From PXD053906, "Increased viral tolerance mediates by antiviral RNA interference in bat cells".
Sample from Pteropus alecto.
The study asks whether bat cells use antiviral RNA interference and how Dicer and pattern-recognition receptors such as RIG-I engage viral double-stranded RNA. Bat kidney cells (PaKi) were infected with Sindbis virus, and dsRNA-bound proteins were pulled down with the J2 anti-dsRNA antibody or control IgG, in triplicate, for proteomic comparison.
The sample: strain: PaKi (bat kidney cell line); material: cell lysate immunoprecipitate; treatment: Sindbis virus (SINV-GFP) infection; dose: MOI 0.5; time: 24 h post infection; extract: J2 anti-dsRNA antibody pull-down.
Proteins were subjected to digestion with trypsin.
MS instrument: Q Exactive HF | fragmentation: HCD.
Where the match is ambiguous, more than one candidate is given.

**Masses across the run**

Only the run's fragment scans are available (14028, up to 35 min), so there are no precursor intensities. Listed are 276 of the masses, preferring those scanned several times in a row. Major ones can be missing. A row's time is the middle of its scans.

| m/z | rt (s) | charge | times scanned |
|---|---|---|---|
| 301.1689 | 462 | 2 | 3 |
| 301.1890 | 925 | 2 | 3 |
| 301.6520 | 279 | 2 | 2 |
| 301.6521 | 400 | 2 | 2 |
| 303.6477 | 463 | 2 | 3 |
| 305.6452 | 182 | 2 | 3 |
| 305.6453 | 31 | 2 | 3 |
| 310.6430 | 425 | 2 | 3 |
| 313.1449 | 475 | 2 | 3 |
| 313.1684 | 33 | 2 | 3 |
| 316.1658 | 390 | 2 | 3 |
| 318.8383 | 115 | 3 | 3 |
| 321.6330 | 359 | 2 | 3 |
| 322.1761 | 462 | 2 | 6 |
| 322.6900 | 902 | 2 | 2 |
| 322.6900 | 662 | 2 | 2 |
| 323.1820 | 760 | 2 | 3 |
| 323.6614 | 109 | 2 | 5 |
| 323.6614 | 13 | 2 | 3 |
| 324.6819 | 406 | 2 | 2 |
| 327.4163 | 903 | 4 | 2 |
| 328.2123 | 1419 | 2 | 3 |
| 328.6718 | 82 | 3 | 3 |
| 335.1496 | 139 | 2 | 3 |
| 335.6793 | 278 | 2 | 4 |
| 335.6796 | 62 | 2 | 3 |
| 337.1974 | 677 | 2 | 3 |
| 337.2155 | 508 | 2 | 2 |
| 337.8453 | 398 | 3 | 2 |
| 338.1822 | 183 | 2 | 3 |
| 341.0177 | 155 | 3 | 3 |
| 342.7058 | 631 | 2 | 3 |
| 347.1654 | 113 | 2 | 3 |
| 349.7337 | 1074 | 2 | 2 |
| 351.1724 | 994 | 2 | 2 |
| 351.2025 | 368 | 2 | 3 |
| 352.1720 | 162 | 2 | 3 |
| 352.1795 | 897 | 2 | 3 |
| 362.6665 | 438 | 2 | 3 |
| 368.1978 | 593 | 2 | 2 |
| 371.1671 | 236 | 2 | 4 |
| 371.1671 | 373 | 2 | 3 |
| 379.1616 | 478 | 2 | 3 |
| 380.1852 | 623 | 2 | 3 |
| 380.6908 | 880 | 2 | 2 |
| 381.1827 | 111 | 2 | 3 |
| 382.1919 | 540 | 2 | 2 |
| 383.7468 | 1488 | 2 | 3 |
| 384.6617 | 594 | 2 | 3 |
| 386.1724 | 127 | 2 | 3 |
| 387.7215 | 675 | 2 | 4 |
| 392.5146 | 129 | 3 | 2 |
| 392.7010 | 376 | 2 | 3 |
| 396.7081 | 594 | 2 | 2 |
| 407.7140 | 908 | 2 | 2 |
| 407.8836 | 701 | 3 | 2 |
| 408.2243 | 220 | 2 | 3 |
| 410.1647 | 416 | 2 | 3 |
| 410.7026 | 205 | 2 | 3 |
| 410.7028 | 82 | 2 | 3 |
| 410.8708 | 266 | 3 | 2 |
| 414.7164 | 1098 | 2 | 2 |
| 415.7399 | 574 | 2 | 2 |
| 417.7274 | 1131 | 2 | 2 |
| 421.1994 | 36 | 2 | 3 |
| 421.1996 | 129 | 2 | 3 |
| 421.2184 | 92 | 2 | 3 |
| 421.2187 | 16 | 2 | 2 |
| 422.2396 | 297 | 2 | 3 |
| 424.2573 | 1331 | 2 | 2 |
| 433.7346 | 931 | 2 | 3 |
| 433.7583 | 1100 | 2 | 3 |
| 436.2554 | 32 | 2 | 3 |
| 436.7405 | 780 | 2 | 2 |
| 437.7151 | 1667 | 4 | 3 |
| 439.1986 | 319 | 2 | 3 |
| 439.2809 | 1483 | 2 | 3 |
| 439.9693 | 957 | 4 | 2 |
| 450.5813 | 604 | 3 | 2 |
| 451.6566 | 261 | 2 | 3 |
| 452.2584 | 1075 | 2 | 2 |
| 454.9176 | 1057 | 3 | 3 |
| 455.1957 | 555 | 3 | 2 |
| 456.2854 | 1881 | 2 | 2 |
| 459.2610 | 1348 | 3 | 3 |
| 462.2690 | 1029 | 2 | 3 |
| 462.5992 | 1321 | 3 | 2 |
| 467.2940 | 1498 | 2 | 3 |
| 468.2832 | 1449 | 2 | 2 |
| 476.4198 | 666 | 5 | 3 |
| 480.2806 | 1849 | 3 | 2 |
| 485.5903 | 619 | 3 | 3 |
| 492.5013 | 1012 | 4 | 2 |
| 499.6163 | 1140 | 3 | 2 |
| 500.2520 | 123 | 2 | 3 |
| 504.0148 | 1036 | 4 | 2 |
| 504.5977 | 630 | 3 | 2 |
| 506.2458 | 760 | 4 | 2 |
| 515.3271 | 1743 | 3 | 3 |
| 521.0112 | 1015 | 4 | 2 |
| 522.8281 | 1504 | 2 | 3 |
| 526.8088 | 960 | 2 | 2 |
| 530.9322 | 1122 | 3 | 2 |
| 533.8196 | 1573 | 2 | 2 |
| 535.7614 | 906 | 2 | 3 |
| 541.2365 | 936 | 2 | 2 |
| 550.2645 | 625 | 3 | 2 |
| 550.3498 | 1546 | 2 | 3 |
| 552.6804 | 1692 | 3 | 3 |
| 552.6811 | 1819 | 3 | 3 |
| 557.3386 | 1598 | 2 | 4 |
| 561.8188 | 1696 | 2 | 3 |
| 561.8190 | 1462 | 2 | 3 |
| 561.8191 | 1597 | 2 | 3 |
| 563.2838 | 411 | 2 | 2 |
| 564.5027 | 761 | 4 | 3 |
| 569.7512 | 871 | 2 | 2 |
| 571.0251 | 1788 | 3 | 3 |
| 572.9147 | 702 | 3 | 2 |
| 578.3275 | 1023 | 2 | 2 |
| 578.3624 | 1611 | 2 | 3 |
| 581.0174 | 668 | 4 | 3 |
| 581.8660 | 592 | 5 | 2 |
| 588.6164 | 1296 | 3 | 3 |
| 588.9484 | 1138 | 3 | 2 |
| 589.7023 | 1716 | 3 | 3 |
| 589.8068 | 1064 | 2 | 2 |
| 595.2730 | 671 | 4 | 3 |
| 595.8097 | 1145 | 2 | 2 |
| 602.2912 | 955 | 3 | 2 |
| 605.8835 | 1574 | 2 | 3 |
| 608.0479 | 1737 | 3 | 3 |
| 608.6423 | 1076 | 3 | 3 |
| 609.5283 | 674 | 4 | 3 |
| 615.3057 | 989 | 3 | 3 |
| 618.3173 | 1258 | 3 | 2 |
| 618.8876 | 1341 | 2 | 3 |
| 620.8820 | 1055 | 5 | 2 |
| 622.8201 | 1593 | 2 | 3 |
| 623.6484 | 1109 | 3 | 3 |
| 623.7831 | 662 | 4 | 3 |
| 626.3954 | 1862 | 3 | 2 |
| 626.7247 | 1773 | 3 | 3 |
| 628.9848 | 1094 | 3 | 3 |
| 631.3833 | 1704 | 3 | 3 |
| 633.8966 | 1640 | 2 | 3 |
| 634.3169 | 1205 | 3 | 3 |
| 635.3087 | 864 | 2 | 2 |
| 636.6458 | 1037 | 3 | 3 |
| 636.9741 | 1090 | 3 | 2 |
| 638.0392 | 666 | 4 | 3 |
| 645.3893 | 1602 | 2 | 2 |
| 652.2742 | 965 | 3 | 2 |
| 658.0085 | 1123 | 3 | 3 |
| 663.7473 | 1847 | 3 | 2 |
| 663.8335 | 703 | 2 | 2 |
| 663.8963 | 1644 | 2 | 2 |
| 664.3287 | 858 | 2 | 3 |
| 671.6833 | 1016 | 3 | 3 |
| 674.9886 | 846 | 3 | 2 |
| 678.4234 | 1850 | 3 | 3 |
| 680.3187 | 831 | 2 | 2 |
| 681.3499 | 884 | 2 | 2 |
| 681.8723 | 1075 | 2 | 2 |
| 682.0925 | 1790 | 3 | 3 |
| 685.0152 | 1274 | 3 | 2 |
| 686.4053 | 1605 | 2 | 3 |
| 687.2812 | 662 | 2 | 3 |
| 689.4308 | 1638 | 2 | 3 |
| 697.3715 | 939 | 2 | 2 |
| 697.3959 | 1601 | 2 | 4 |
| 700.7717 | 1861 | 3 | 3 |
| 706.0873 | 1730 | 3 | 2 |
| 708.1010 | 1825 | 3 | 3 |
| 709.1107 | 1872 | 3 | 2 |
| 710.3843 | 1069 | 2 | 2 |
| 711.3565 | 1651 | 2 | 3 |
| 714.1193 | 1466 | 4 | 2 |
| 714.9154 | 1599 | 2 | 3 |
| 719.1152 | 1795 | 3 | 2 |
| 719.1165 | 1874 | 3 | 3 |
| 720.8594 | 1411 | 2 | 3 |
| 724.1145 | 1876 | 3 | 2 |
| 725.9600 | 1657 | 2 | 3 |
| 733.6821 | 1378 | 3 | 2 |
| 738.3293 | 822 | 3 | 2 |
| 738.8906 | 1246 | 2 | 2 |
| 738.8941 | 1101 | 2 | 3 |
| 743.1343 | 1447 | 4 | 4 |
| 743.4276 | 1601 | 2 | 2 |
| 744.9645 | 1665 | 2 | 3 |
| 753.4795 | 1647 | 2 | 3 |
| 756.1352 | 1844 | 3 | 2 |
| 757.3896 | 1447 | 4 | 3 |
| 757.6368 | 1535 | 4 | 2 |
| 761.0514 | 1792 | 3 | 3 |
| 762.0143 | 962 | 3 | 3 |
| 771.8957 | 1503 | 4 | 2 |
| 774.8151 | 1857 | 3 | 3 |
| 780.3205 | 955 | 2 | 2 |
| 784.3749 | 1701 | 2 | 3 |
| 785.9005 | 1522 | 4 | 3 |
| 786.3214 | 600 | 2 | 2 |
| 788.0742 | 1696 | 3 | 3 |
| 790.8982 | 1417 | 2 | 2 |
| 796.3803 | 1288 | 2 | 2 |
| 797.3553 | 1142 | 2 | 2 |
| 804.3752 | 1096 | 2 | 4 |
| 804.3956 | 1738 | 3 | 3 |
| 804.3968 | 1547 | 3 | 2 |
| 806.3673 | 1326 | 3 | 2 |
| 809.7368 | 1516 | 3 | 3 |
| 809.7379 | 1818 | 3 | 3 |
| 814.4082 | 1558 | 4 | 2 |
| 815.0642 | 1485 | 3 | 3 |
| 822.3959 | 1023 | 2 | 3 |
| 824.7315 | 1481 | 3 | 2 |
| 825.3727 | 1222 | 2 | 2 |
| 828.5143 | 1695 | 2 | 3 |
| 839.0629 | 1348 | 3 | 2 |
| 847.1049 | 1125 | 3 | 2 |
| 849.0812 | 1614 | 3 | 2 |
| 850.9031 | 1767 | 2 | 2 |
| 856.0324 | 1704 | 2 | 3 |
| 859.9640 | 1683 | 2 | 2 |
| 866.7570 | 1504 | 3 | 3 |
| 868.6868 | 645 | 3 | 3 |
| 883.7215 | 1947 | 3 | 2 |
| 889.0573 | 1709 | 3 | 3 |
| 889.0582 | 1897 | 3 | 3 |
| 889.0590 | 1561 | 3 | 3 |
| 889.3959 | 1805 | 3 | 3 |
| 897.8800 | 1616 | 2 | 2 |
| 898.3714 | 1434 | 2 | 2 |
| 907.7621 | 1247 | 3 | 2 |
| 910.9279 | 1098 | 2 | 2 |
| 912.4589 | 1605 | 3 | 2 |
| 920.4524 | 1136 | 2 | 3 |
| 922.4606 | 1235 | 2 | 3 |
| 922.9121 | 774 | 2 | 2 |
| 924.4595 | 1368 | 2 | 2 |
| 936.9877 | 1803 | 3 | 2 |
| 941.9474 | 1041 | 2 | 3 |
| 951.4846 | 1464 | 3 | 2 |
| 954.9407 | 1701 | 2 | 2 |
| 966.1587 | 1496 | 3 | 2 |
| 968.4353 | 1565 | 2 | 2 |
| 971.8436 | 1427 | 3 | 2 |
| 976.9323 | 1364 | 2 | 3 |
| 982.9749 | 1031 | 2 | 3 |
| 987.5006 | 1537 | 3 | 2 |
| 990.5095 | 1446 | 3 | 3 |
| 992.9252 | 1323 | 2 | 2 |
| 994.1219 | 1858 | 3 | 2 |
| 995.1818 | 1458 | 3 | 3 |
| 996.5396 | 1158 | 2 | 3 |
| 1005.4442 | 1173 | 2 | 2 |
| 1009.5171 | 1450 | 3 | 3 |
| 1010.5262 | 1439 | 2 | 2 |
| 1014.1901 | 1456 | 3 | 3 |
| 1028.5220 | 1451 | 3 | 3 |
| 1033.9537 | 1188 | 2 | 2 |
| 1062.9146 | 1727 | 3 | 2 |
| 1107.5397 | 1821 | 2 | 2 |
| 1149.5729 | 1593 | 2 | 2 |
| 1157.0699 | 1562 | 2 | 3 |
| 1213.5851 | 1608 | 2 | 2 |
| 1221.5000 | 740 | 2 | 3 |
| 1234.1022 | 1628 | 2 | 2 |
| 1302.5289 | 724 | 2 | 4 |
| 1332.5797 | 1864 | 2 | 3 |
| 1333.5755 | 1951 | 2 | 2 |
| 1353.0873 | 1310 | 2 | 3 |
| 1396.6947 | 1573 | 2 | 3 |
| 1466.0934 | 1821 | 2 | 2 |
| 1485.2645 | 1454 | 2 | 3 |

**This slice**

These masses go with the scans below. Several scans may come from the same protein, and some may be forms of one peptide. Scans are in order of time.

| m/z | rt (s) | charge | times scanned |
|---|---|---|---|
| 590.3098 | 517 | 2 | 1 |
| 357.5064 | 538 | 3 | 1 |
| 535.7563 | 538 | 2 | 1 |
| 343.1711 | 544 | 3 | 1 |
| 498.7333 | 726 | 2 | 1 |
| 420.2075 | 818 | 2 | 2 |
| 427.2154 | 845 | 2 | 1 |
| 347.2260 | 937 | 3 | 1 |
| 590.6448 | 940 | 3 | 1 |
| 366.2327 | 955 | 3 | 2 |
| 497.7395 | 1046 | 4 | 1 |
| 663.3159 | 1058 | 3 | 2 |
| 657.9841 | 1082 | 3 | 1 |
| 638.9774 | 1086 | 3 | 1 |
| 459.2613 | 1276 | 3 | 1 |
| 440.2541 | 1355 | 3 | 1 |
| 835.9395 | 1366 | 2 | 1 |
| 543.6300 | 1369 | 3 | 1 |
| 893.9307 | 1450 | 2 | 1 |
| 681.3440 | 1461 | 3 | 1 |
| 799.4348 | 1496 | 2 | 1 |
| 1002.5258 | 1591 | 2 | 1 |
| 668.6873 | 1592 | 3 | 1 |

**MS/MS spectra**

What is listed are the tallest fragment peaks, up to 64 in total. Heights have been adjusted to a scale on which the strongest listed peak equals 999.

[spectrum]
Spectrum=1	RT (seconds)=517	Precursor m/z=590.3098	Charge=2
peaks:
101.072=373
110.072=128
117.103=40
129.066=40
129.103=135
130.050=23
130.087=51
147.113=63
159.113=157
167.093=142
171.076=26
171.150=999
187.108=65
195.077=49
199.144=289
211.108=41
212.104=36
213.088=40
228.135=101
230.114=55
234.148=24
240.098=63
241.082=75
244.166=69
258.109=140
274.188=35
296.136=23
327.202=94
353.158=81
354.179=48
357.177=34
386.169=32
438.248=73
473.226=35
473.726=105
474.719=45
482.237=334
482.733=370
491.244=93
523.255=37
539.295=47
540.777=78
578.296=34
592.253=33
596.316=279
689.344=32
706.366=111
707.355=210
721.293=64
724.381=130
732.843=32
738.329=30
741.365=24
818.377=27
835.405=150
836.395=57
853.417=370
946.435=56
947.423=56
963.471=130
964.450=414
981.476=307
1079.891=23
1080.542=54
Peak assignments:
mz,ion
147.113,y1 +K
244.166,y2 +P
438.248,y3 +H[+57.0215]
539.295,y4 +T
596.316,y5 +G
724.381,y6 +Q
853.417,y7 +E
981.476,y8 +Q
491.244,y8^2
1080.542,y9 +V
540.777,y9^2
199.144,b2 +VV
327.202,b3 +Q
129.103,y1-H2O
130.087,y1-NH3
706.366,y6-H2O
707.355,y6-NH3
354.179,y6-NH3^2
835.405,y7-H2O
836.395,y7-NH3
963.471,y8-H2O
964.450,y8-NH3
482.237,y8-H2O^2
482.733,y8-NH3^2
171.150,a2
228.135,int(VQ)
230.114,int(QE-CO)
240.098,int(QE-H2O)
258.109,int(QE)
296.136,int(TH[+57.0215])
353.158,int(GTH[+57.0215])
357.177,int(VQE)
386.169,int(QEQ)
101.072,Imm-Q
110.072,Imm-H
ID: VVQEQGTH[+57.0215]PK, probability 90%

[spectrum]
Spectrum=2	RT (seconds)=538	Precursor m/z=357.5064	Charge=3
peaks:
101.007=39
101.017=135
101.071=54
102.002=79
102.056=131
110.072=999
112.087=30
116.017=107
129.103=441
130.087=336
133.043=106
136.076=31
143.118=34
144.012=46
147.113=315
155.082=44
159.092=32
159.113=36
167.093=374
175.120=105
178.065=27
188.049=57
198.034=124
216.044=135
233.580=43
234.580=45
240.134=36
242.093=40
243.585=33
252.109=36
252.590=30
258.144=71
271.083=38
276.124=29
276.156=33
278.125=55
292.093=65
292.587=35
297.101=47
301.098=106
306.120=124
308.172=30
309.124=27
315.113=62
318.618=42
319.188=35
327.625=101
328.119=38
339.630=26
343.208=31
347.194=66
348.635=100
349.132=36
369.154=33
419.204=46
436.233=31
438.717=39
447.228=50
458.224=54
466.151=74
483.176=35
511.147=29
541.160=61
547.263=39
Peak assignments:
mz,ion
147.113,y1 +K
276.156,y2 +E
347.194,y3 +A
483.176,b3 +C[+57.0215]QH[+57.0215]
242.093,b3^2
129.103,y1-H2O
130.087,y1-NH3
258.144,y2-H2O
458.224,y4-NH3
447.228,y7-NH3^2
271.083,b2-H2O
466.151,b3-NH3
233.580,b3-NH3^2
133.043,a1
436.233,int(QH[+57.0215]L)
101.071,Imm-Q
102.056,Imm-E
110.072,Imm-H
ID: C[+57.0215]QH[+57.0215]LQAEK, probability 20%; else [+57.0215]-C[+57.0215]QHLQAEK, probability 5%; else none of these, probability 75%

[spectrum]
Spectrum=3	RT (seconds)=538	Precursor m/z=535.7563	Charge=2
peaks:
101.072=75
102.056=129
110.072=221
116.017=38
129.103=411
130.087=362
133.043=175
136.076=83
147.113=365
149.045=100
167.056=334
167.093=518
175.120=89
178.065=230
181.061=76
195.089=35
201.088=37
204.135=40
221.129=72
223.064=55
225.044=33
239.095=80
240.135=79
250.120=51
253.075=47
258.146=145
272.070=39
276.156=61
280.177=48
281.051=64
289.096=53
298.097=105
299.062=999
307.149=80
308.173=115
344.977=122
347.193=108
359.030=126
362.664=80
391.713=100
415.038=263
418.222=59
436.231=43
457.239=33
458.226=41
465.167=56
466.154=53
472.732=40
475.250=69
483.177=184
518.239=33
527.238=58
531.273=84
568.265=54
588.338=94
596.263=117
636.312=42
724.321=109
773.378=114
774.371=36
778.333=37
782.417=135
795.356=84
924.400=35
Peak assignments:
mz,ion
147.113,y1 +K
276.156,y2 +E
347.193,y3 +A
475.250,y4 +Q
588.338,y5 +L
782.417,y6 +H[+57.0215]
391.713,y6^2
289.096,b2 +C[+57.0215]Q
483.177,b3 +H[+57.0215]
596.263,b4 +L
724.321,b5 +Q
362.664,b5^2
795.356,b6 +A
924.400,b7 +E
129.103,y1-H2O
130.087,y1-NH3
258.146,y2-H2O
457.239,y4-H2O
458.226,y4-NH3
272.070,b2-NH3
465.167,b3-H2O
466.154,b3-NH3
778.333,b6-NH3
133.043,a1
568.265,a4
527.238,precursor-NH3^2
436.231,int(QH[+57.0215]L)
101.072,Imm-Q
102.056,Imm-E
110.072,Imm-H
ID: C[+57.0215]QH[+57.0215]LQAEK, probability 90%

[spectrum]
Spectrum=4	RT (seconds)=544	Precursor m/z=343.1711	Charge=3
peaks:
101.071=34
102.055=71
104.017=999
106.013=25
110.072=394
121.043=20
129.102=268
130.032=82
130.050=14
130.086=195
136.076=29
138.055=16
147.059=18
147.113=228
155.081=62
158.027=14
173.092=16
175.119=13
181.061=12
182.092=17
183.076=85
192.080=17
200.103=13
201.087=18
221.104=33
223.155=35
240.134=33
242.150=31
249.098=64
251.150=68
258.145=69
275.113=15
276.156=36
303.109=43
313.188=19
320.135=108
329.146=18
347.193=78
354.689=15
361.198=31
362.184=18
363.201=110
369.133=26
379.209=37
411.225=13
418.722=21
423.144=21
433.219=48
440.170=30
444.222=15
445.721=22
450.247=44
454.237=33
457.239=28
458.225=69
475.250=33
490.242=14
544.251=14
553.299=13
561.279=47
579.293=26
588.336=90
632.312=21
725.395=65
Relative to scan 3, this peptide measures about 43.01 Da lighter. Recurring here: scan 3's y1, y2, y3, y4 and y5. Moved by the same mass: that scan's b3 to 440.170.
Peak assignments:
mz,ion
147.113,y1 +K
276.156,y2 +E
347.193,y3 +A
475.250,y4 +Q
588.336,y5 +L
725.395,y6 +H
363.201,y6^2
303.109,b2 +C[+71.0371]Q
440.170,b3 +H
129.102,y1-H2O
130.086,y1-NH3
258.145,y2-H2O
457.239,y4-H2O
458.225,y4-NH3
354.689,y6-NH3^2
423.144,b3-NH3
147.059,a1
313.188,int(LQA)
329.146,int(QAE)
379.209,int(QHL)
450.247,int(HLQA)
101.071,Imm-Q
102.055,Imm-E
110.072,Imm-H
ID: C[+71.0371]QHLQAEK, probability 75%; else none of these, probability 25%

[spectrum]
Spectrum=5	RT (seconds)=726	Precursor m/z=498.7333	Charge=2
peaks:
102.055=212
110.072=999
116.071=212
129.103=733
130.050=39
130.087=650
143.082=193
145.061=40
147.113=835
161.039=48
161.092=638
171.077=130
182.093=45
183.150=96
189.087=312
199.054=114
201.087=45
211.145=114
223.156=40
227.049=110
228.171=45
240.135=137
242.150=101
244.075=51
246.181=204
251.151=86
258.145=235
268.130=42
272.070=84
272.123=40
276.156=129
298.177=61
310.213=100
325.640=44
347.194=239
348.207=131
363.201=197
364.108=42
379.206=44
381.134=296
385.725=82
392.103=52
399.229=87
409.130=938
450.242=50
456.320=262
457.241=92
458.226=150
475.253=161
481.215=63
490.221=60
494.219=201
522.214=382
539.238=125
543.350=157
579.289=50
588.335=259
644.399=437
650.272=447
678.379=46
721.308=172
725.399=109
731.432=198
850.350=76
Against scan 3, the neutral mass is about 74.05 Da lighter. The peaks in common include scan 3's y1, y2, y3, y4 and y5. Moved by the same mass, divided by the ion's charge: that scan's b3 to 409.130, b4 to 522.214, b5 to 650.272, b5^2 to 325.640, b6 to 721.308.
Peak assignments:
mz,ion
147.113,y1 +K
276.156,y2 +E
347.194,y3 +A
475.253,y4 +Q
588.335,y5 +L
725.399,y6 +H
363.201,y6^2
272.070,b2 +C[+57.0215]Q[-17.0265]
409.130,b3 +H
522.214,b4 +L
650.272,b5 +Q
325.640,b5^2
721.308,b6 +A
850.350,b7 +E
129.103,y1-H2O
130.087,y1-NH3
258.145,y2-H2O
457.241,y4-H2O
458.226,y4-NH3
392.103,b3-NH3
244.075,a2
381.134,a3
494.219,a4
490.221,precursor-NH3^2
201.087,int(AE)
223.156,int(HL-CO)
242.150,int(LQ)
251.151,int(HL)
102.055,Imm-E
110.072,Imm-H
ID: C[+57.0215]Q[-17.0265]HLQAEK, probability 90%

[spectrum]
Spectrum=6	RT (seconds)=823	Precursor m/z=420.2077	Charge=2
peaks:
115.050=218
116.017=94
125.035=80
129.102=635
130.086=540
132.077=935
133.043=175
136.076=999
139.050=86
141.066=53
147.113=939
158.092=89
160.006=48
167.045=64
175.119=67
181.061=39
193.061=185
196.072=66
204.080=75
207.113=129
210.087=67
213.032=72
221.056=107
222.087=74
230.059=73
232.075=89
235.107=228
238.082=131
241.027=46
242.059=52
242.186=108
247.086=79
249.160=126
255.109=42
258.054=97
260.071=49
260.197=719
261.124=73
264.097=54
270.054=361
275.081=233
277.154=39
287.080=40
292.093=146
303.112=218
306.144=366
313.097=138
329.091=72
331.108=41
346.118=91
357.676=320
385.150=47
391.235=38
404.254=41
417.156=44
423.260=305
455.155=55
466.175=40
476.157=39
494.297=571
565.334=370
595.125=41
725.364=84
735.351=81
Peak assignments:
mz,ion
147.113,y1 +K
260.197,y2 +L
423.260,y3 +Y
494.297,y4 +A
565.334,y5 +A
725.364,y6 +C[+57.0215]
275.081,b2 +NC[+57.0215]
346.118,b3 +A
417.156,b4 +A
129.102,y1-H2O
130.086,y1-NH3
242.186,y2-H2O
258.054,b2-NH3
329.091,b3-NH3
247.086,a2
204.080,int(C[+57.0215]A-CO)
207.113,int(AY-CO)
232.075,int(C[+57.0215]A)
235.107,int(AY)
249.160,int(YL-CO)
277.154,int(YL)
303.112,int(C[+57.0215]AA)
306.144,int(AAY)
466.175,int(C[+57.0215]AAY)
133.043,Imm-C(cam)
136.076,Imm-Y
ID: NC[+57.0215]AAYLK, probability 99%

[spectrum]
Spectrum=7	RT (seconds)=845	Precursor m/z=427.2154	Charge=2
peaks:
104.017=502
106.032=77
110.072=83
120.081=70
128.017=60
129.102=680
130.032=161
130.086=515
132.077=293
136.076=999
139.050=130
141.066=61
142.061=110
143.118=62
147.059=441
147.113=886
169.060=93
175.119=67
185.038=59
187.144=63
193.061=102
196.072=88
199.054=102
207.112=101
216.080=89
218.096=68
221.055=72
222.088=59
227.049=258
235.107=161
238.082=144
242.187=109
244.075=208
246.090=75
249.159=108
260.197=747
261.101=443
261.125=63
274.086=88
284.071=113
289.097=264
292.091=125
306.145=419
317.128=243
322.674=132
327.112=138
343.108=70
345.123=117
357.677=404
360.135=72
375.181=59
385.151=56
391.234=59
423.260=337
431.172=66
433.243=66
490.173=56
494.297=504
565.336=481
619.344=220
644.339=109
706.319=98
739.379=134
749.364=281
Against scan 6, this peptide measures about 14.02 Da heavier. Recurring here: scan 6's y1, y2, y3, y4 and y5. Shifted by that mass: that scan's b2 to 289.097, b3 to 360.135, b4 to 431.172, y6 to 739.379.
Peak assignments:
mz,ion
147.113,y1 +K
260.197,y2 +L
423.260,y3 +Y
494.297,y4 +A
565.336,y5 +A
739.379,y6 +C[+71.0371]
289.097,b2 +NC[+71.0371]
360.135,b3 +A
431.172,b4 +A
129.102,y1-H2O
130.086,y1-NH3
242.187,y2-H2O
343.108,b3-NH3
261.101,a2
207.112,int(AY-CO)
218.096,int(C[+71.0371]A-CO)
235.107,int(AY)
246.090,int(C[+71.0371]A)
306.145,int(AAY)
317.128,int(C[+71.0371]AA)
136.076,Imm-Y
ID: NC[+71.0371]AAYLK, probability 90%

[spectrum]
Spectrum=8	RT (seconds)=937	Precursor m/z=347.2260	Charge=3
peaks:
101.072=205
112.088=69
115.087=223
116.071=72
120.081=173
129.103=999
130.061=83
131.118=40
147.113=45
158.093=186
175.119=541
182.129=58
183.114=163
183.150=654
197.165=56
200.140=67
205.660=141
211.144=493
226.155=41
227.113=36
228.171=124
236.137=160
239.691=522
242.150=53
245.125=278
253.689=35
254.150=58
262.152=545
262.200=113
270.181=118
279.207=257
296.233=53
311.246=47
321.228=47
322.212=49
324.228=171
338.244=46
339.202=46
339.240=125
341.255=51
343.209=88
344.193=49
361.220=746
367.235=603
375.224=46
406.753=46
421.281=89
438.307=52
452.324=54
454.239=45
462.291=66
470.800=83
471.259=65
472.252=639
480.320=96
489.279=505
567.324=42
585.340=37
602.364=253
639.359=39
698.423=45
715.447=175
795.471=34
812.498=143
Peak assignments:
mz,ion
175.119,y1 +R
262.152,y2 +S
361.220,y3 +V
489.279,y4 +Q
602.364,y5 +L
715.447,y6 +L
812.498,y7 +P
406.753,y7^2
470.800,y8^2 +K
228.171,b2 +VK
438.307,b4 +PL
158.093,y1-NH3
245.125,y2-NH3
343.209,y3-H2O
344.193,y3-NH3
472.252,y4-NH3
236.137,y4-H2O^2
585.340,y5-NH3
698.423,y6-NH3
795.471,y7-NH3
462.291,y8-NH3^2
211.144,b2-NH3
421.281,b4-NH3
226.155,int(KP)
242.150,int(LQ)
324.228,int(PLL)
339.240,int(KPL)
452.324,int(KPLL)
101.072,Imm-Q
112.088,Imm-R-NH3
ID: VKPLLQVSR, probability 99%

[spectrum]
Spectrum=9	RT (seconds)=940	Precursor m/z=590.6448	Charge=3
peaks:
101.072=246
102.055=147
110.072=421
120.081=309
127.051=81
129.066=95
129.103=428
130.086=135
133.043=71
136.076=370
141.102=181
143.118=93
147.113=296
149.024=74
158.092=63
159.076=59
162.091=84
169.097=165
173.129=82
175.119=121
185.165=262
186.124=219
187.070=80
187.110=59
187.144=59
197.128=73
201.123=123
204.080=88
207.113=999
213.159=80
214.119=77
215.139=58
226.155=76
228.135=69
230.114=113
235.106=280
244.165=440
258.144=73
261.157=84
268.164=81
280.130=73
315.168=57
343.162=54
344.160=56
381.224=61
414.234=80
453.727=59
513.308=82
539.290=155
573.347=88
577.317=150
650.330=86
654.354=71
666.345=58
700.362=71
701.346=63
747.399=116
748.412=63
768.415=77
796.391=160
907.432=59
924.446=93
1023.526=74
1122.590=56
Peak assignments:
mz,ion
147.113,y1 +K
244.165,y2 +P
381.224,y3 +H
539.290,y5 +GT
796.391,y7 +EQ
924.446,y8 +Q
1023.526,y9 +V
1122.590,y10 +V
654.354,y11^2 +K[+57.0215]
768.415,y13^2 +VE
235.106,b2 +SF
747.399,b6
129.103,y1-H2O
130.086,y1-NH3
226.155,y2-H2O
650.330,y6-NH3
907.432,y8-NH3
453.727,y8-H2O^2
207.113,a2
159.076,int(GT)
228.135,int(VQ)
315.168,int(EK[+57.0215])
414.234,int(VEK[+57.0215])
101.072,Imm-Q
102.055,Imm-E
110.072,Imm-H
120.081,Imm-F
ID: SFVEK[+57.0215]VVQEQGTHPK, probability 60%; else SFVE[+57.0215]KVVQEQGTHPK, probability 10%; else none of these, probability 30%

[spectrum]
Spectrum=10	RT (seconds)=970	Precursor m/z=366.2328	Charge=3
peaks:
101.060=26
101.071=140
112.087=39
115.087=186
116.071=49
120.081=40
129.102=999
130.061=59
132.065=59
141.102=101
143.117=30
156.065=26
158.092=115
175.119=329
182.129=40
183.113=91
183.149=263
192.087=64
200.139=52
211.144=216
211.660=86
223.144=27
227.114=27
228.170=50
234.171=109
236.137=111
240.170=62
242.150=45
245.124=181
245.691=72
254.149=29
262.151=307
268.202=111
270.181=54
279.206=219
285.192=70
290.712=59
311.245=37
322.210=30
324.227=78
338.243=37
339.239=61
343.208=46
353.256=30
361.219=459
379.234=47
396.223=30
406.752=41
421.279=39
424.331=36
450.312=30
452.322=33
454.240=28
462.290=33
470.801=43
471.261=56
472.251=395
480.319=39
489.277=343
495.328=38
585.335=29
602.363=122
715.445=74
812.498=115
Compared with scan 8, this peptide measures about 57.02 Da heavier. The peaks in common include scan 8's y2, y3, y4, y5, y6, y7, y7^2 and y8^2. Shifted by that mass: scan 8's b2 to 285.192, b4 to 495.328.
Peak assignments:
mz,ion
175.119,y1 +R
262.151,y2 +S
361.219,y3 +V
489.277,y4 +Q
602.363,y5 +L
715.445,y6 +L
812.498,y7 +P
406.752,y7^2
470.801,y8^2 +K
285.192,b2 +[+57.0215]-VK
495.328,b4 +PL
158.092,y1-NH3
245.124,y2-NH3
343.208,y3-H2O
472.251,y4-NH3
236.137,y4-H2O^2
585.335,y5-NH3
462.290,y8-NH3^2
183.113,b3-NH3^2
129.102,a1
183.149,int(PL-CO)
211.144,int(PL)
242.150,int(LQ)
324.227,int(PLL)
339.239,int(KPL)
452.322,int(KPLL)
101.071,Imm-Q
112.087,Imm-R-NH3
ID: [+57.0215]-VKPLLQVSR, probability 85%; else none of these, probability 15%

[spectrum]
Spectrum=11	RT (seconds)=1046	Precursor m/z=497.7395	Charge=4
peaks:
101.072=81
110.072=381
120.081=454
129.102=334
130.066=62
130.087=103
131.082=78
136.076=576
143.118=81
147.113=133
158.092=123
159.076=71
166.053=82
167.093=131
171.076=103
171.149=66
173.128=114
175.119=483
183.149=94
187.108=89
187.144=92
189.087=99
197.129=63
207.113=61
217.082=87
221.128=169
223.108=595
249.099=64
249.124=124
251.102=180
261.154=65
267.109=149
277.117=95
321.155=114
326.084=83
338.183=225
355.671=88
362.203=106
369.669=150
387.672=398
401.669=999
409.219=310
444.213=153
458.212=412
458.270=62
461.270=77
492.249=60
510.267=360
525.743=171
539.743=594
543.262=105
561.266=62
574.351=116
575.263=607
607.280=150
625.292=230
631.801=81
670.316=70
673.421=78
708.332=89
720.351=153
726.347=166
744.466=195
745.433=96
Peak assignments:
mz,ion
175.119,y1 +R
338.183,y2 +Y
409.219,y3 +A
510.267,y4 +T
625.292,y5 +D
726.347,y6 +T
267.109,b2 +HE
401.669,b6^2
458.212,b7^2 +I
539.743,b8^2 +Y
575.263,b9^2 +A
631.801,b10^2 +I
158.092,y1-NH3
321.155,y2-NH3
607.280,y5-H2O
708.332,y6-H2O
249.099,b2-H2O
189.087,int(TD-CO)
217.082,int(TD)
110.072,Imm-H
136.076,Imm-Y
ID: HEM[+15.9949]PPH[+57.0215]IYAITDTAYR, probability 65%; else none of these, probability 35%

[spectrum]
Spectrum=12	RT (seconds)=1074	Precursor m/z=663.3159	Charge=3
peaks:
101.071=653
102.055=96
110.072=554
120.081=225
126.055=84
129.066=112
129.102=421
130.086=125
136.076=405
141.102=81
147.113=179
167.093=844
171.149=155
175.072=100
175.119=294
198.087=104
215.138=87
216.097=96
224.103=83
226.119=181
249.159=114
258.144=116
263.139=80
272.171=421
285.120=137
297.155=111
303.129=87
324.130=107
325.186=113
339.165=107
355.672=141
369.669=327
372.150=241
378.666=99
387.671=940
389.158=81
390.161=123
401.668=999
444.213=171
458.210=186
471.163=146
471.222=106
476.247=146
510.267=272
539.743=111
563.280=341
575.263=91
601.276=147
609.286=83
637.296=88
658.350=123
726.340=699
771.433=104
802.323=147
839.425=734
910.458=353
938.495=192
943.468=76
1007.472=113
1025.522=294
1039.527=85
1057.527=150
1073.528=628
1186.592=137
Peak assignments:
mz,ion
175.119,y1 +R
510.267,y4 +TAY
726.340,y6 +TD
839.425,y7 +I
910.458,y8 +A
1073.528,y9 +Y
1186.592,y10 +I
324.130,b2 +H[+57.0215]E
471.163,b3 +M[+15.9949]
802.323,b6 +PPH
401.668,b6^2
458.210,b7^2 +I
539.743,b8^2 +Y
575.263,b9^2 +A
601.276,b5-CH4SO
167.093,a1
215.138,int(IT)
102.055,Imm-E
110.072,Imm-H
136.076,Imm-Y
ID: H[+57.0215]EM[+15.9949]PPHIYAITDTAYR, probability 40%; else HE[+57.0215]M[+15.9949]PPHIYAITDTAYR, probability 25%; else [+57.0215]-HEM[+15.9949]PPHIYAITDTAYR, probability 10%; else none of these, probability 25%

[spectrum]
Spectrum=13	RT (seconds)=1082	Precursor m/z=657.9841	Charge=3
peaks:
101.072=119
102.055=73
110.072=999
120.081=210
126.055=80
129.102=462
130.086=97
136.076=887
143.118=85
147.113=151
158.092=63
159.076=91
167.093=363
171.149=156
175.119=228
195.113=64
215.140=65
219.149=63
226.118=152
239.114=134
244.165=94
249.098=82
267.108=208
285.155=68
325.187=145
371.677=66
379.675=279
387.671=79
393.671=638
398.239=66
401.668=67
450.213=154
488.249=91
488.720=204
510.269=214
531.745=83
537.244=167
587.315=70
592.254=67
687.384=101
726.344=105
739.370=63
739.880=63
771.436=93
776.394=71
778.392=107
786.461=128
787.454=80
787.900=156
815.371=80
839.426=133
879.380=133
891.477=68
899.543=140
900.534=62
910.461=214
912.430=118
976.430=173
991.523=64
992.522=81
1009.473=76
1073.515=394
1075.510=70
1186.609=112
Peak assignments:
mz,ion
175.119,y1 +R
510.269,y4 +TAY
726.344,y6 +TD
839.426,y7 +I
910.461,y8 +A
1186.609,y10 +IY
739.370,y12^2 +PH[+57.0215]
787.900,y13^2 +P
267.108,b2 +HE
592.254,b5 +MPP
393.671,b6^2 +H[+57.0215]
450.213,b7^2 +I
531.745,b8^2 +Y
158.092,y1-NH3
249.098,b2-H2O
239.114,a2
195.113,int(PP)
215.140,int(IT)
102.055,Imm-E
110.072,Imm-H
136.076,Imm-Y
ID: HEMPPH[+57.0215]IYAITDTAYR, probability 90%

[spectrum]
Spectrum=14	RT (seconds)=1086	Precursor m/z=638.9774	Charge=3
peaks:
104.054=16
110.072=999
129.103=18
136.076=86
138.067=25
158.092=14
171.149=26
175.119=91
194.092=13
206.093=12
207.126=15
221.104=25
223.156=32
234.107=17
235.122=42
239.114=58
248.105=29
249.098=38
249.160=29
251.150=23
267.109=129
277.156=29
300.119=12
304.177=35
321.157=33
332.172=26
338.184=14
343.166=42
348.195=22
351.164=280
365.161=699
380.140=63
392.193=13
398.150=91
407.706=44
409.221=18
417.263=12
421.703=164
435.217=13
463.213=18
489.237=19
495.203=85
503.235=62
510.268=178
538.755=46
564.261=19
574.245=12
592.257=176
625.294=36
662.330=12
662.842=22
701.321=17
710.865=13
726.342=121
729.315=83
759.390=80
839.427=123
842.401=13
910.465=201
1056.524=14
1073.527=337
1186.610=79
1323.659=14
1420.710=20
Compared with scan 13, the neutral mass is about 57.02 Da lighter. Shared peaks include scan 13's b2, b5, y1, y4, y6, y7, y8 and y10. Moved by the same mass, divided by the ion's charge: that scan's b6^2 to 365.161, b7^2 to 421.703, b8^2 to 503.235, y12^2 to 710.865, y13^2 to 759.390.
Peak assignments:
mz,ion
175.119,y1 +R
338.184,y2 +Y
409.221,y3 +A
510.268,y4 +T
625.294,y5 +D
726.342,y6 +T
839.427,y7 +I
910.465,y8 +A
1073.527,y9 +Y
1186.610,y10 +I
1323.659,y11 +H
710.865,y12^2 +P
759.390,y13^2 +P
267.109,b2 +HE
398.150,b3 +M
495.203,b4 +P
248.105,b4^2
592.257,b5 +P
729.315,b6 +H
365.161,b6^2
842.401,b7 +I
421.703,b7^2
503.235,b8^2 +Y
538.755,b9^2 +A
158.092,y1-NH3
321.157,y2-NH3
392.193,y3-NH3
249.098,b2-H2O
380.140,b3-H2O
574.245,b5-H2O
239.114,a2
564.261,a5
701.321,a6
223.156,int(HI-CO)
249.160,int(IY-CO)
251.150,int(HI)
277.156,int(IY)
332.172,int(PPH)
348.195,int(IYA)
463.213,int(MPPH)
104.054,Imm-M
110.072,Imm-H
136.076,Imm-Y
ID: HEMPPHIYAITDTAYR, probability 99%

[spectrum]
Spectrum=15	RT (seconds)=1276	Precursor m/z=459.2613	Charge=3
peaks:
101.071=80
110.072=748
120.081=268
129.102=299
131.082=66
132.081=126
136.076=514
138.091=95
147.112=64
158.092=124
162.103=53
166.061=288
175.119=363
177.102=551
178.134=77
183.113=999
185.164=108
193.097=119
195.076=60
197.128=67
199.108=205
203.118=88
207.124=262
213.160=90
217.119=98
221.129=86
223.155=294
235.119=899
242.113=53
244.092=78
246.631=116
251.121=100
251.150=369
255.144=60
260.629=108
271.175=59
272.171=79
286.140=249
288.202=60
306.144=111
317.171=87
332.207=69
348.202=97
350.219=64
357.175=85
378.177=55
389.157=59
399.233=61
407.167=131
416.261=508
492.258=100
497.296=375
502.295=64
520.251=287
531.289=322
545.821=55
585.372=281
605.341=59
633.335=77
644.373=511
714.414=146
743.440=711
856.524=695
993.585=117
Peak assignments:
mz,ion
175.119,y1 +R
288.202,y2 +L
416.261,y3 +Q
531.289,y4 +D
644.373,y5 +L
743.440,y6 +V
856.524,y7 +L
993.585,y8 +H
497.296,y8^2
545.821,y9^2 +P
286.140,b2 +[+57.0215]-LD
520.251,b4 +PH
260.629,b4^2
633.335,b5 +L
317.171,b5^2
158.092,y1-NH3
271.175,y2-NH3
399.233,y3-NH3
492.258,a4
605.341,a5
185.164,int(LV-CO)
207.124,int(PH-CO)
213.160,int(LV)
223.155,int(HL-CO)
235.119,int(PH)
244.092,int(DQ)
251.150,int(HL)
348.202,int(PHL)
350.219,int(HLV)
357.175,int(LDQ)
101.071,Imm-Q
110.072,Imm-H
ID: [+57.0215]-LDPHLVLDQLR, probability 70%; else LD[+57.0215]PHLVLDQLR, probability 5%; else none of these, probability 25%

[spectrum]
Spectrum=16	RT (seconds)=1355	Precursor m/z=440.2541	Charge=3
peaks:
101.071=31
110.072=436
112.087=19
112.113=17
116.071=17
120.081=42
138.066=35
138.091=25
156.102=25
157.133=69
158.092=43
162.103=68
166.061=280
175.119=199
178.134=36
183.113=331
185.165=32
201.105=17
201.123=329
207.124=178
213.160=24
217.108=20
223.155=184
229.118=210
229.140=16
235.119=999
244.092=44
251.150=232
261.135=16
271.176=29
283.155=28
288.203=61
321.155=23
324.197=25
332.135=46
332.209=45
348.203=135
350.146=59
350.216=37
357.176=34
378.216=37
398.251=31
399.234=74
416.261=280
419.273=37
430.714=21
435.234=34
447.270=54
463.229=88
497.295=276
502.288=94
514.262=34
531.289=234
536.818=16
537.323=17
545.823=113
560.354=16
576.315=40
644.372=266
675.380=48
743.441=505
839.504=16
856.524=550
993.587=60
Peak assignments:
mz,ion
175.119,y1 +R
288.203,y2 +L
416.261,y3 +Q
531.289,y4 +D
644.372,y5 +L
743.441,y6 +V
856.524,y7 +L
993.587,y8 +H
497.295,y8^2
545.823,y9^2 +P
229.118,b2 +LD
463.229,b4 +PH
576.315,b5 +L
675.380,b6 +V
158.092,y1-NH3
271.176,y2-NH3
398.251,y3-H2O
399.234,y3-NH3
514.262,y4-NH3
839.504,y7-NH3
536.818,y9-H2O^2
201.123,a2
435.234,a4
185.165,int(LV-CO)
207.124,int(PH-CO)
213.160,int(LV)
223.155,int(HL-CO)
235.119,int(PH)
244.092,int(DQ)
251.150,int(HL)
348.203,int(PHL)
350.146,int(DPH)
350.216,int(HLV)
357.176,int(LDQ)
447.270,int(PHLV)
560.354,int(PHLVL)
101.071,Imm-Q
110.072,Imm-H
112.087,Imm-R-NH3
537.323,y9-H2O^2 iso1
ID: LDPHLVLDQLR, probability 99%

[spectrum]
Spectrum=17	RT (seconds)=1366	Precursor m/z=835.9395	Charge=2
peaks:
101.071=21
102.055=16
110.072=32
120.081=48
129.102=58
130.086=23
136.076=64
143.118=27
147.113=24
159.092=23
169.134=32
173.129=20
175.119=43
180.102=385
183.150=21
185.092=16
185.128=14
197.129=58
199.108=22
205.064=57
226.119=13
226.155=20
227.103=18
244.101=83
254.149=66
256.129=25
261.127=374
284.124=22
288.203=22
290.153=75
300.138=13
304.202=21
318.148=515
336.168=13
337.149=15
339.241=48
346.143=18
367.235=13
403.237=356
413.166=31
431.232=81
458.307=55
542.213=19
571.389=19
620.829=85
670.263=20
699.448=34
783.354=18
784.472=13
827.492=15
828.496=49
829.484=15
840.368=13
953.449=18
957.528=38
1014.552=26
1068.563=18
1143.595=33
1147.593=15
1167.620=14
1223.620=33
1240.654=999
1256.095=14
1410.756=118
Peak assignments:
mz,ion
175.119,y1 +R
288.203,y2 +L
458.307,y4 +GL
571.389,y5 +I
699.448,y6 +Q
828.496,y7 +E
1014.552,y8 +E[+57.0215]
1143.595,y9 +E
1240.654,y10 +P
620.829,y10^2
1410.756,y12 +GI
261.127,b2 +IM[+15.9949]
318.148,b3 +G
431.232,b4 +I
1223.620,y10-NH3
197.129,b2-CH4SO
254.149,b3-CH4SO
300.138,b3-H2O
367.235,b4-CH4SO
290.153,a3
403.237,a4
199.108,int(PE-CO)
205.064,int(M[+15.9949]G)
227.103,int(PE)
413.166,int(PEE[+57.0215])
670.263,int(PEE[+57.0215]EQ)
783.354,int(PEE[+57.0215]EQI)
101.071,Imm-Q
102.055,Imm-E
ID: IM[+15.9949]GIPEE[+57.0215]EQIGLLR, probability 45%; else IM[+15.9949]GIPE[+57.0215]EEQIGLLR, probability 30%; else none of these, probability 25%

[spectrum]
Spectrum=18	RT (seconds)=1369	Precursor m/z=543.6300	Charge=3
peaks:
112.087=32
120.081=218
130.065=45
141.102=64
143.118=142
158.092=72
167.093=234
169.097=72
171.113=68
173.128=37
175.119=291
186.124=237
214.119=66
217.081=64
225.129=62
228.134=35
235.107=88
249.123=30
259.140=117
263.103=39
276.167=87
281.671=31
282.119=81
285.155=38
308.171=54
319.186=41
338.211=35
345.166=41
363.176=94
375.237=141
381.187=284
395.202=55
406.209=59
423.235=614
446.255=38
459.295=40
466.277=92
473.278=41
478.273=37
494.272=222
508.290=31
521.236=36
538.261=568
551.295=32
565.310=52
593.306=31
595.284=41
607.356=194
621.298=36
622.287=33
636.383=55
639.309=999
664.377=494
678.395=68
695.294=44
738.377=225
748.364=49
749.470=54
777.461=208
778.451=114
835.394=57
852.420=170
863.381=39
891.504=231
Peak assignments:
mz,ion
175.119,y1 +R
276.167,y2 +T
423.235,y3 +F
538.261,y4 +D
639.309,y5 +T
738.377,y6 +V
852.420,y7 +N
381.187,b3 +[+57.0215]-VSH
494.272,b4 +L
607.356,b5 +L
664.377,b6 +G
777.461,b7 +I
891.504,b8 +N
446.255,b8^2
158.092,y1-NH3
259.140,y2-NH3
406.209,y3-NH3
521.236,y4-NH3
621.298,y5-H2O
622.287,y5-NH3
835.394,y7-NH3
363.176,b3-H2O
466.277,a4
636.383,a6
749.470,a7
143.118,int(LG-CO)
171.113,int(LG)
186.124,int(NV-CO)
214.119,int(NV)
217.081,int(TD)
228.134,int(IN)
235.107,int(DF-CO)
249.123,int(FT)
263.103,int(DF)
285.155,int(GIN)
112.087,Imm-R-NH3
120.081,Imm-F
ID: [+57.0215]-VSHLLGINVTDFTR, probability 40%; else VSH[+57.0215]LLGINVTDFTR, probability 30%; else none of these, probability 30%

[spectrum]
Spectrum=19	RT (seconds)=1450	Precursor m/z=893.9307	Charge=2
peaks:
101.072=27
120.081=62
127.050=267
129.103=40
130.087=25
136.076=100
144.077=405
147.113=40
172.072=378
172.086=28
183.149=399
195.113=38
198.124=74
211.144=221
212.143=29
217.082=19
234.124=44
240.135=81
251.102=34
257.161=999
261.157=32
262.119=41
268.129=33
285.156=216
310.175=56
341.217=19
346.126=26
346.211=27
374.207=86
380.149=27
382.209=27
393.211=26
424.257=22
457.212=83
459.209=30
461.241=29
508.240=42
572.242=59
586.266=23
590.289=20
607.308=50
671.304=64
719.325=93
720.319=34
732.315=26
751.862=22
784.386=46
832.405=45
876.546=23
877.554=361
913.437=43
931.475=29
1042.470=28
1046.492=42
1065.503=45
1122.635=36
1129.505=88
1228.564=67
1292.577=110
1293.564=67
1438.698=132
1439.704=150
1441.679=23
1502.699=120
Peak assignments:
mz,ion
147.113,y1 +K
310.175,y2 +Y
457.212,y3 +M[+15.9949]
572.242,y4 +D
671.304,y5 +V
784.386,y6 +I
913.437,y7 +E
1042.470,y8 +E
1129.505,y9 +S
1292.577,y10 +Y
1502.699,y12 +PI
751.862,y12^2
172.072,b1 +[+57.0215]-N
285.156,b2 +L
382.209,b3 +P
129.103,y1-H2O
130.087,y1-NH3
393.211,y3-CH4SO
508.240,y4-CH4SO
607.308,y5-CH4SO
268.129,b2-NH3
144.077,a1
257.161,a2
183.149,int(LP-CO)
211.144,int(LP)
217.082,int(SE)
251.102,int(YS)
346.126,int(SEE)
374.207,int(PIY)
459.209,int(SEEI)
461.241,int(PIYS)
719.325,int(PIYSEE)
136.076,Imm-Y
ID: [+57.0215]-NLPIYSEEIVDM[+15.9949]YK, probability 90%

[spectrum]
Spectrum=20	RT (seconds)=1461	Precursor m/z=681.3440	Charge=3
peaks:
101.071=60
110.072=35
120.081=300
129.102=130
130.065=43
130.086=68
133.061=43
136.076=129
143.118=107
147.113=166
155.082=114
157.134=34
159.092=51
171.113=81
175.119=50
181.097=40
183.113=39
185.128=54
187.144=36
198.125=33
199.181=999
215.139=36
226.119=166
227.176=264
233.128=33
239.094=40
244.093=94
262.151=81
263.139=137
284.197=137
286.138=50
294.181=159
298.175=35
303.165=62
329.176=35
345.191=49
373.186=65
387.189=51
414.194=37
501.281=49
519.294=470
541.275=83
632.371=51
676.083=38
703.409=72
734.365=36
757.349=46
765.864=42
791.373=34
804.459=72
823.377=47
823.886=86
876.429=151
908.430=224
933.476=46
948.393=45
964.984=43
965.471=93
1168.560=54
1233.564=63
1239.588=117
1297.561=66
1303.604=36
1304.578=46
Peak assignments:
mz,ion
147.113,y1 +K
294.181,y2 +F
183.113,y3^2 +A
519.294,y5 +PG
632.371,y6 +L
703.409,y7 +A
804.459,y8 +T
1303.604,y13
765.864,y15^2 +QV
823.377,y16^2 +D
908.430,y18^2 +GL
964.984,y19^2 +I
227.176,b2 +II
284.197,b3 +G
129.102,y1-H2O
130.086,y1-NH3
1168.560,y12-CH4SO
757.349,y15-NH3^2
876.429,y18-CH4SO^2
199.181,a2
143.118,int(IG-CO)
155.082,int(PG)
157.134,int(AL-CO)
171.113,int(IG)
185.128,int(AL)
226.119,int(PGA)
244.093,int(DQ)
286.138,int(GLD)
373.186,int(PGAF)
101.071,Imm-Q
120.081,Imm-F
ID: IIGLDQVAGM[+15.9949]SDTALPGAFK with a sodium ion in place of a proton (+21.982 Da); the site is not settled, probability 90%

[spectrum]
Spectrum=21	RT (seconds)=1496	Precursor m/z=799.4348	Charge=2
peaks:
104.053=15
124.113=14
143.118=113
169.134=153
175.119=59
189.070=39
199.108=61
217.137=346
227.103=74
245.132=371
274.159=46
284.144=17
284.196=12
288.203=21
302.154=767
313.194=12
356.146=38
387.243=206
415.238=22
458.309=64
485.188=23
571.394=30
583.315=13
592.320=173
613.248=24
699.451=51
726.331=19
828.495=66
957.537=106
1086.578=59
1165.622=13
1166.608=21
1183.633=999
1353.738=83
Peak assignments:
mz,ion
175.119,y1 +R
288.203,y2 +L
458.309,y4 +GL
571.394,y5 +I
699.451,y6 +Q
828.495,y7 +E
957.537,y8 +E
1086.578,y9 +E
1183.633,y10 +P
592.320,y10^2
1353.738,y12 +GI
245.132,b2 +IM
302.154,b3 +G
415.238,b4 +I
1165.622,y10-H2O
1166.608,y10-NH3
583.315,y10-H2O^2
284.144,b3-H2O
217.137,a2
274.159,a3
387.243,a4
189.070,int(MG)
199.108,int(PE-CO)
227.103,int(PE)
284.196,int(IGL)
356.146,int(PEE)
485.188,int(PEEE)
613.248,int(PEEEQ)
726.331,int(PEEEQI)
104.053,Imm-M
ID: IMGIPEEEQIGLLR, probability 99%

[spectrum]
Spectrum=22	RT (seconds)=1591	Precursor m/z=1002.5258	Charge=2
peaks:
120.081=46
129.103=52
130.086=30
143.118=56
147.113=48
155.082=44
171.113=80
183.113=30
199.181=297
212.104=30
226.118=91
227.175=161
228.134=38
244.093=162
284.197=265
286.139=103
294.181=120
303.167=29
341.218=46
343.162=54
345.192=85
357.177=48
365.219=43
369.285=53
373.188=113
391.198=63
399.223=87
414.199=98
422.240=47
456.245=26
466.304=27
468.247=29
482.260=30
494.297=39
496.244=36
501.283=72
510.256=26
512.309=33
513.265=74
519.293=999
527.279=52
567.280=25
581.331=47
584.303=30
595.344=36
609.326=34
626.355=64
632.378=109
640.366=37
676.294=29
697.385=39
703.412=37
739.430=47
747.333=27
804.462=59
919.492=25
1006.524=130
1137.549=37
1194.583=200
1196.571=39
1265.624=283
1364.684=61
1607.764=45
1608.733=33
Against scan 20, the neutral mass is about 37.97 Da lighter. The peaks in common include that scan's b2, b3, y1, y2, y5, y6, y7 and y8. Moved by the same mass: that scan's y13 to 1265.624.
Peak assignments:
mz,ion
147.113,y1 +K
294.181,y2 +F
365.219,y3 +A
422.240,y4 +G
519.293,y5 +P
632.378,y6 +L
703.412,y7 +A
804.462,y8 +T
919.492,y9 +D
1006.524,y10 +S
1137.549,y11 +M
1194.583,y12 +G
1265.624,y13 +A
1364.684,y14 +V
1607.764,y16 +DQ
227.175,b2 +II
284.197,b3 +G
512.309,b5 +LD
640.366,b6 +Q
739.430,b7 +V
129.103,y1-H2O
130.086,y1-NH3
494.297,b5-H2O
199.181,a2
143.118,int(IG-CO)
155.082,int(PG)
171.113,int(IG)
226.118,int(PGA)
228.134,int(QV)
244.093,int(DQ)
286.139,int(GLD)
343.162,int(DQV)
357.177,int(LDQ)
373.188,int(PGAF)
399.223,int(IGLD)
414.199,int(GLDQ)
456.245,int(LDQV)
120.081,Imm-F
ID: IIGLDQVAGMSDTALPGAFK, probability 99%

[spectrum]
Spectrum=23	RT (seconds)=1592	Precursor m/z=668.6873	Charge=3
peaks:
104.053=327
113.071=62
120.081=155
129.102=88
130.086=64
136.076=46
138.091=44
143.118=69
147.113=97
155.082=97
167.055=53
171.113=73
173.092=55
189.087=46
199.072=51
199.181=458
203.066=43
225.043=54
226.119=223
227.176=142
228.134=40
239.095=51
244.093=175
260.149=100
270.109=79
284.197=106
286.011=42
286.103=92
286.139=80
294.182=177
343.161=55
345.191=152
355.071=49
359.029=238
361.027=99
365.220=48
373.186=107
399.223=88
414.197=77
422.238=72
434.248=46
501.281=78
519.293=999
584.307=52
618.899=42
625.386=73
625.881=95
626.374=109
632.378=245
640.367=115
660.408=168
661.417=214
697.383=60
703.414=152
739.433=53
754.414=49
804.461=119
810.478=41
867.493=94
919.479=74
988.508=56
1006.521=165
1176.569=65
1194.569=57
Same neutral mass as scan 22, in a different charge state and at about the same time. The peaks in common include scan 22's y2, y3, y4, y5, y6, y7, y8 and y10.
Peak assignments:
mz,ion
147.113,y1 +K
294.182,y2 +F
365.220,y3 +A
422.238,y4 +G
519.293,y5 +P
260.149,y5^2
632.378,y6 +L
703.414,y7 +A
804.461,y8 +T
1006.521,y10 +SD
227.176,b2 +II
284.197,b3 +G
640.367,b6 +LDQ
739.433,b7 +V
810.478,b8 +A
867.493,b9 +G
129.102,y1-H2O
130.086,y1-NH3
988.508,y10-H2O
1176.569,y12-H2O
199.181,a2
143.118,int(IG-CO)
155.082,int(PG)
171.113,int(IG)
173.092,int(TA)
203.066,int(SD)
226.119,int(PGA)
228.134,int(QV)
244.093,int(DQ)
286.139,int(GLD)
343.161,int(DQV)
373.186,int(PGAF)
399.223,int(IGLD)
414.197,int(GLDQ)
104.053,Imm-M
120.081,Imm-F
ID: IIGLDQVAGMSDTALPGAFK, probability 99%

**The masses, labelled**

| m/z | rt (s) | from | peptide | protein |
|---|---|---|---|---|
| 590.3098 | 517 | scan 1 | VVQEQGTH[+57.0215]PK | Myosin-9 (L5KG11) |
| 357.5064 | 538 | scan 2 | C[+57.0215]QH[+57.0215]LQAEK (only a guess) | Myosin-9 (L5KG11), if the peptide is right |
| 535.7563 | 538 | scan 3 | C[+57.0215]QH[+57.0215]LQAEK | Myosin-9 (L5KG11) |
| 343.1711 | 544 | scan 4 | C[+71.0371]QHLQAEK (uncertain) | Myosin-9 (L5KG11), if the peptide is right |
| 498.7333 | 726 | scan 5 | C[+57.0215]Q[-17.0265]HLQAEK | Myosin-9 (L5KG11) |
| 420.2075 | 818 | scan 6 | NC[+57.0215]AAYLK | Myosin-9 (L5KG11) |
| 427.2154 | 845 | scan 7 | NC[+71.0371]AAYLK | Myosin-9 (L5KG11) |
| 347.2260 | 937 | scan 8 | VKPLLQVSR | Myosin-9 (L5KG11) |
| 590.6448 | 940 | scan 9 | SFVEK[+57.0215]VVQEQGTHPK (uncertain) | Myosin-9 (L5KG11), if the peptide is right |
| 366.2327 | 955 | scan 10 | [+57.0215]-VKPLLQVSR | Myosin-9 (L5KG11) |
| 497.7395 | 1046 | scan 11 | HEM[+15.9949]PPH[+57.0215]IYAITDTAYR (uncertain) | Myosin-9 (L5KG11), if the peptide is right |
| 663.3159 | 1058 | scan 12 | H[+57.0215]EM[+15.9949]PPHIYAITDTAYR (only a guess) | Myosin-9 (L5KG11), if the peptide is right |
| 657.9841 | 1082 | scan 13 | HEMPPH[+57.0215]IYAITDTAYR | Myosin-9 (L5KG11) |
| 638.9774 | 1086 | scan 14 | HEMPPHIYAITDTAYR | Myosin-9 (L5KG11) |
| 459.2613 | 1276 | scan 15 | [+57.0215]-LDPHLVLDQLR (uncertain) | Myosin-9 (L5KG11), if the peptide is right |
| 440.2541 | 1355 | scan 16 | LDPHLVLDQLR | Myosin-9 (L5KG11) |
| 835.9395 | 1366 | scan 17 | IM[+15.9949]GIPEE[+57.0215]EQIGLLR (only a guess) | Myosin-9 (L5KG11), if the peptide is right |
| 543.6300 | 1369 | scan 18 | [+57.0215]-VSHLLGINVTDFTR (only a guess) | Myosin-9 (L5KG11), if the peptide is right |
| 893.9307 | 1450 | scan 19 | [+57.0215]-NLPIYSEEIVDM[+15.9949]YK | Myosin-9 (L5KG11) |
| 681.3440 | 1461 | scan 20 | IIGLDQVAGM[+15.9949]SDTALPGAFK plus a sodium ion in place of a proton (+21.982 Da), site not determined | Myosin-9 (L5KG11) |
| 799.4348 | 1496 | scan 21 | IMGIPEEEQIGLLR | Myosin-9 (L5KG11) |
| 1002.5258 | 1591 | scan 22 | IIGLDQVAGMSDTALPGAFK | Myosin-9 (L5KG11) |
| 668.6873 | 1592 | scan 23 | IIGLDQVAGMSDTALPGAFK | Myosin-9 (L5KG11) |

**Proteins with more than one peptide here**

- Scans 1, 3, 5, 6, 7, 8, 10, 13, 14, 16, 19, 20, 21, 22 and 23: 9 peptides of Myosin-9 (PAL_GLEAN10015410, L5KG11). These scans cover residues 126-139, 144-159, 328-341, 546-555, 639-658, 704-714, 836-842, 855-863 and 952-959 of its 1981 residues. Scans 2, 4, 9, 11, 12, 15, 17 and 18 may belong here too.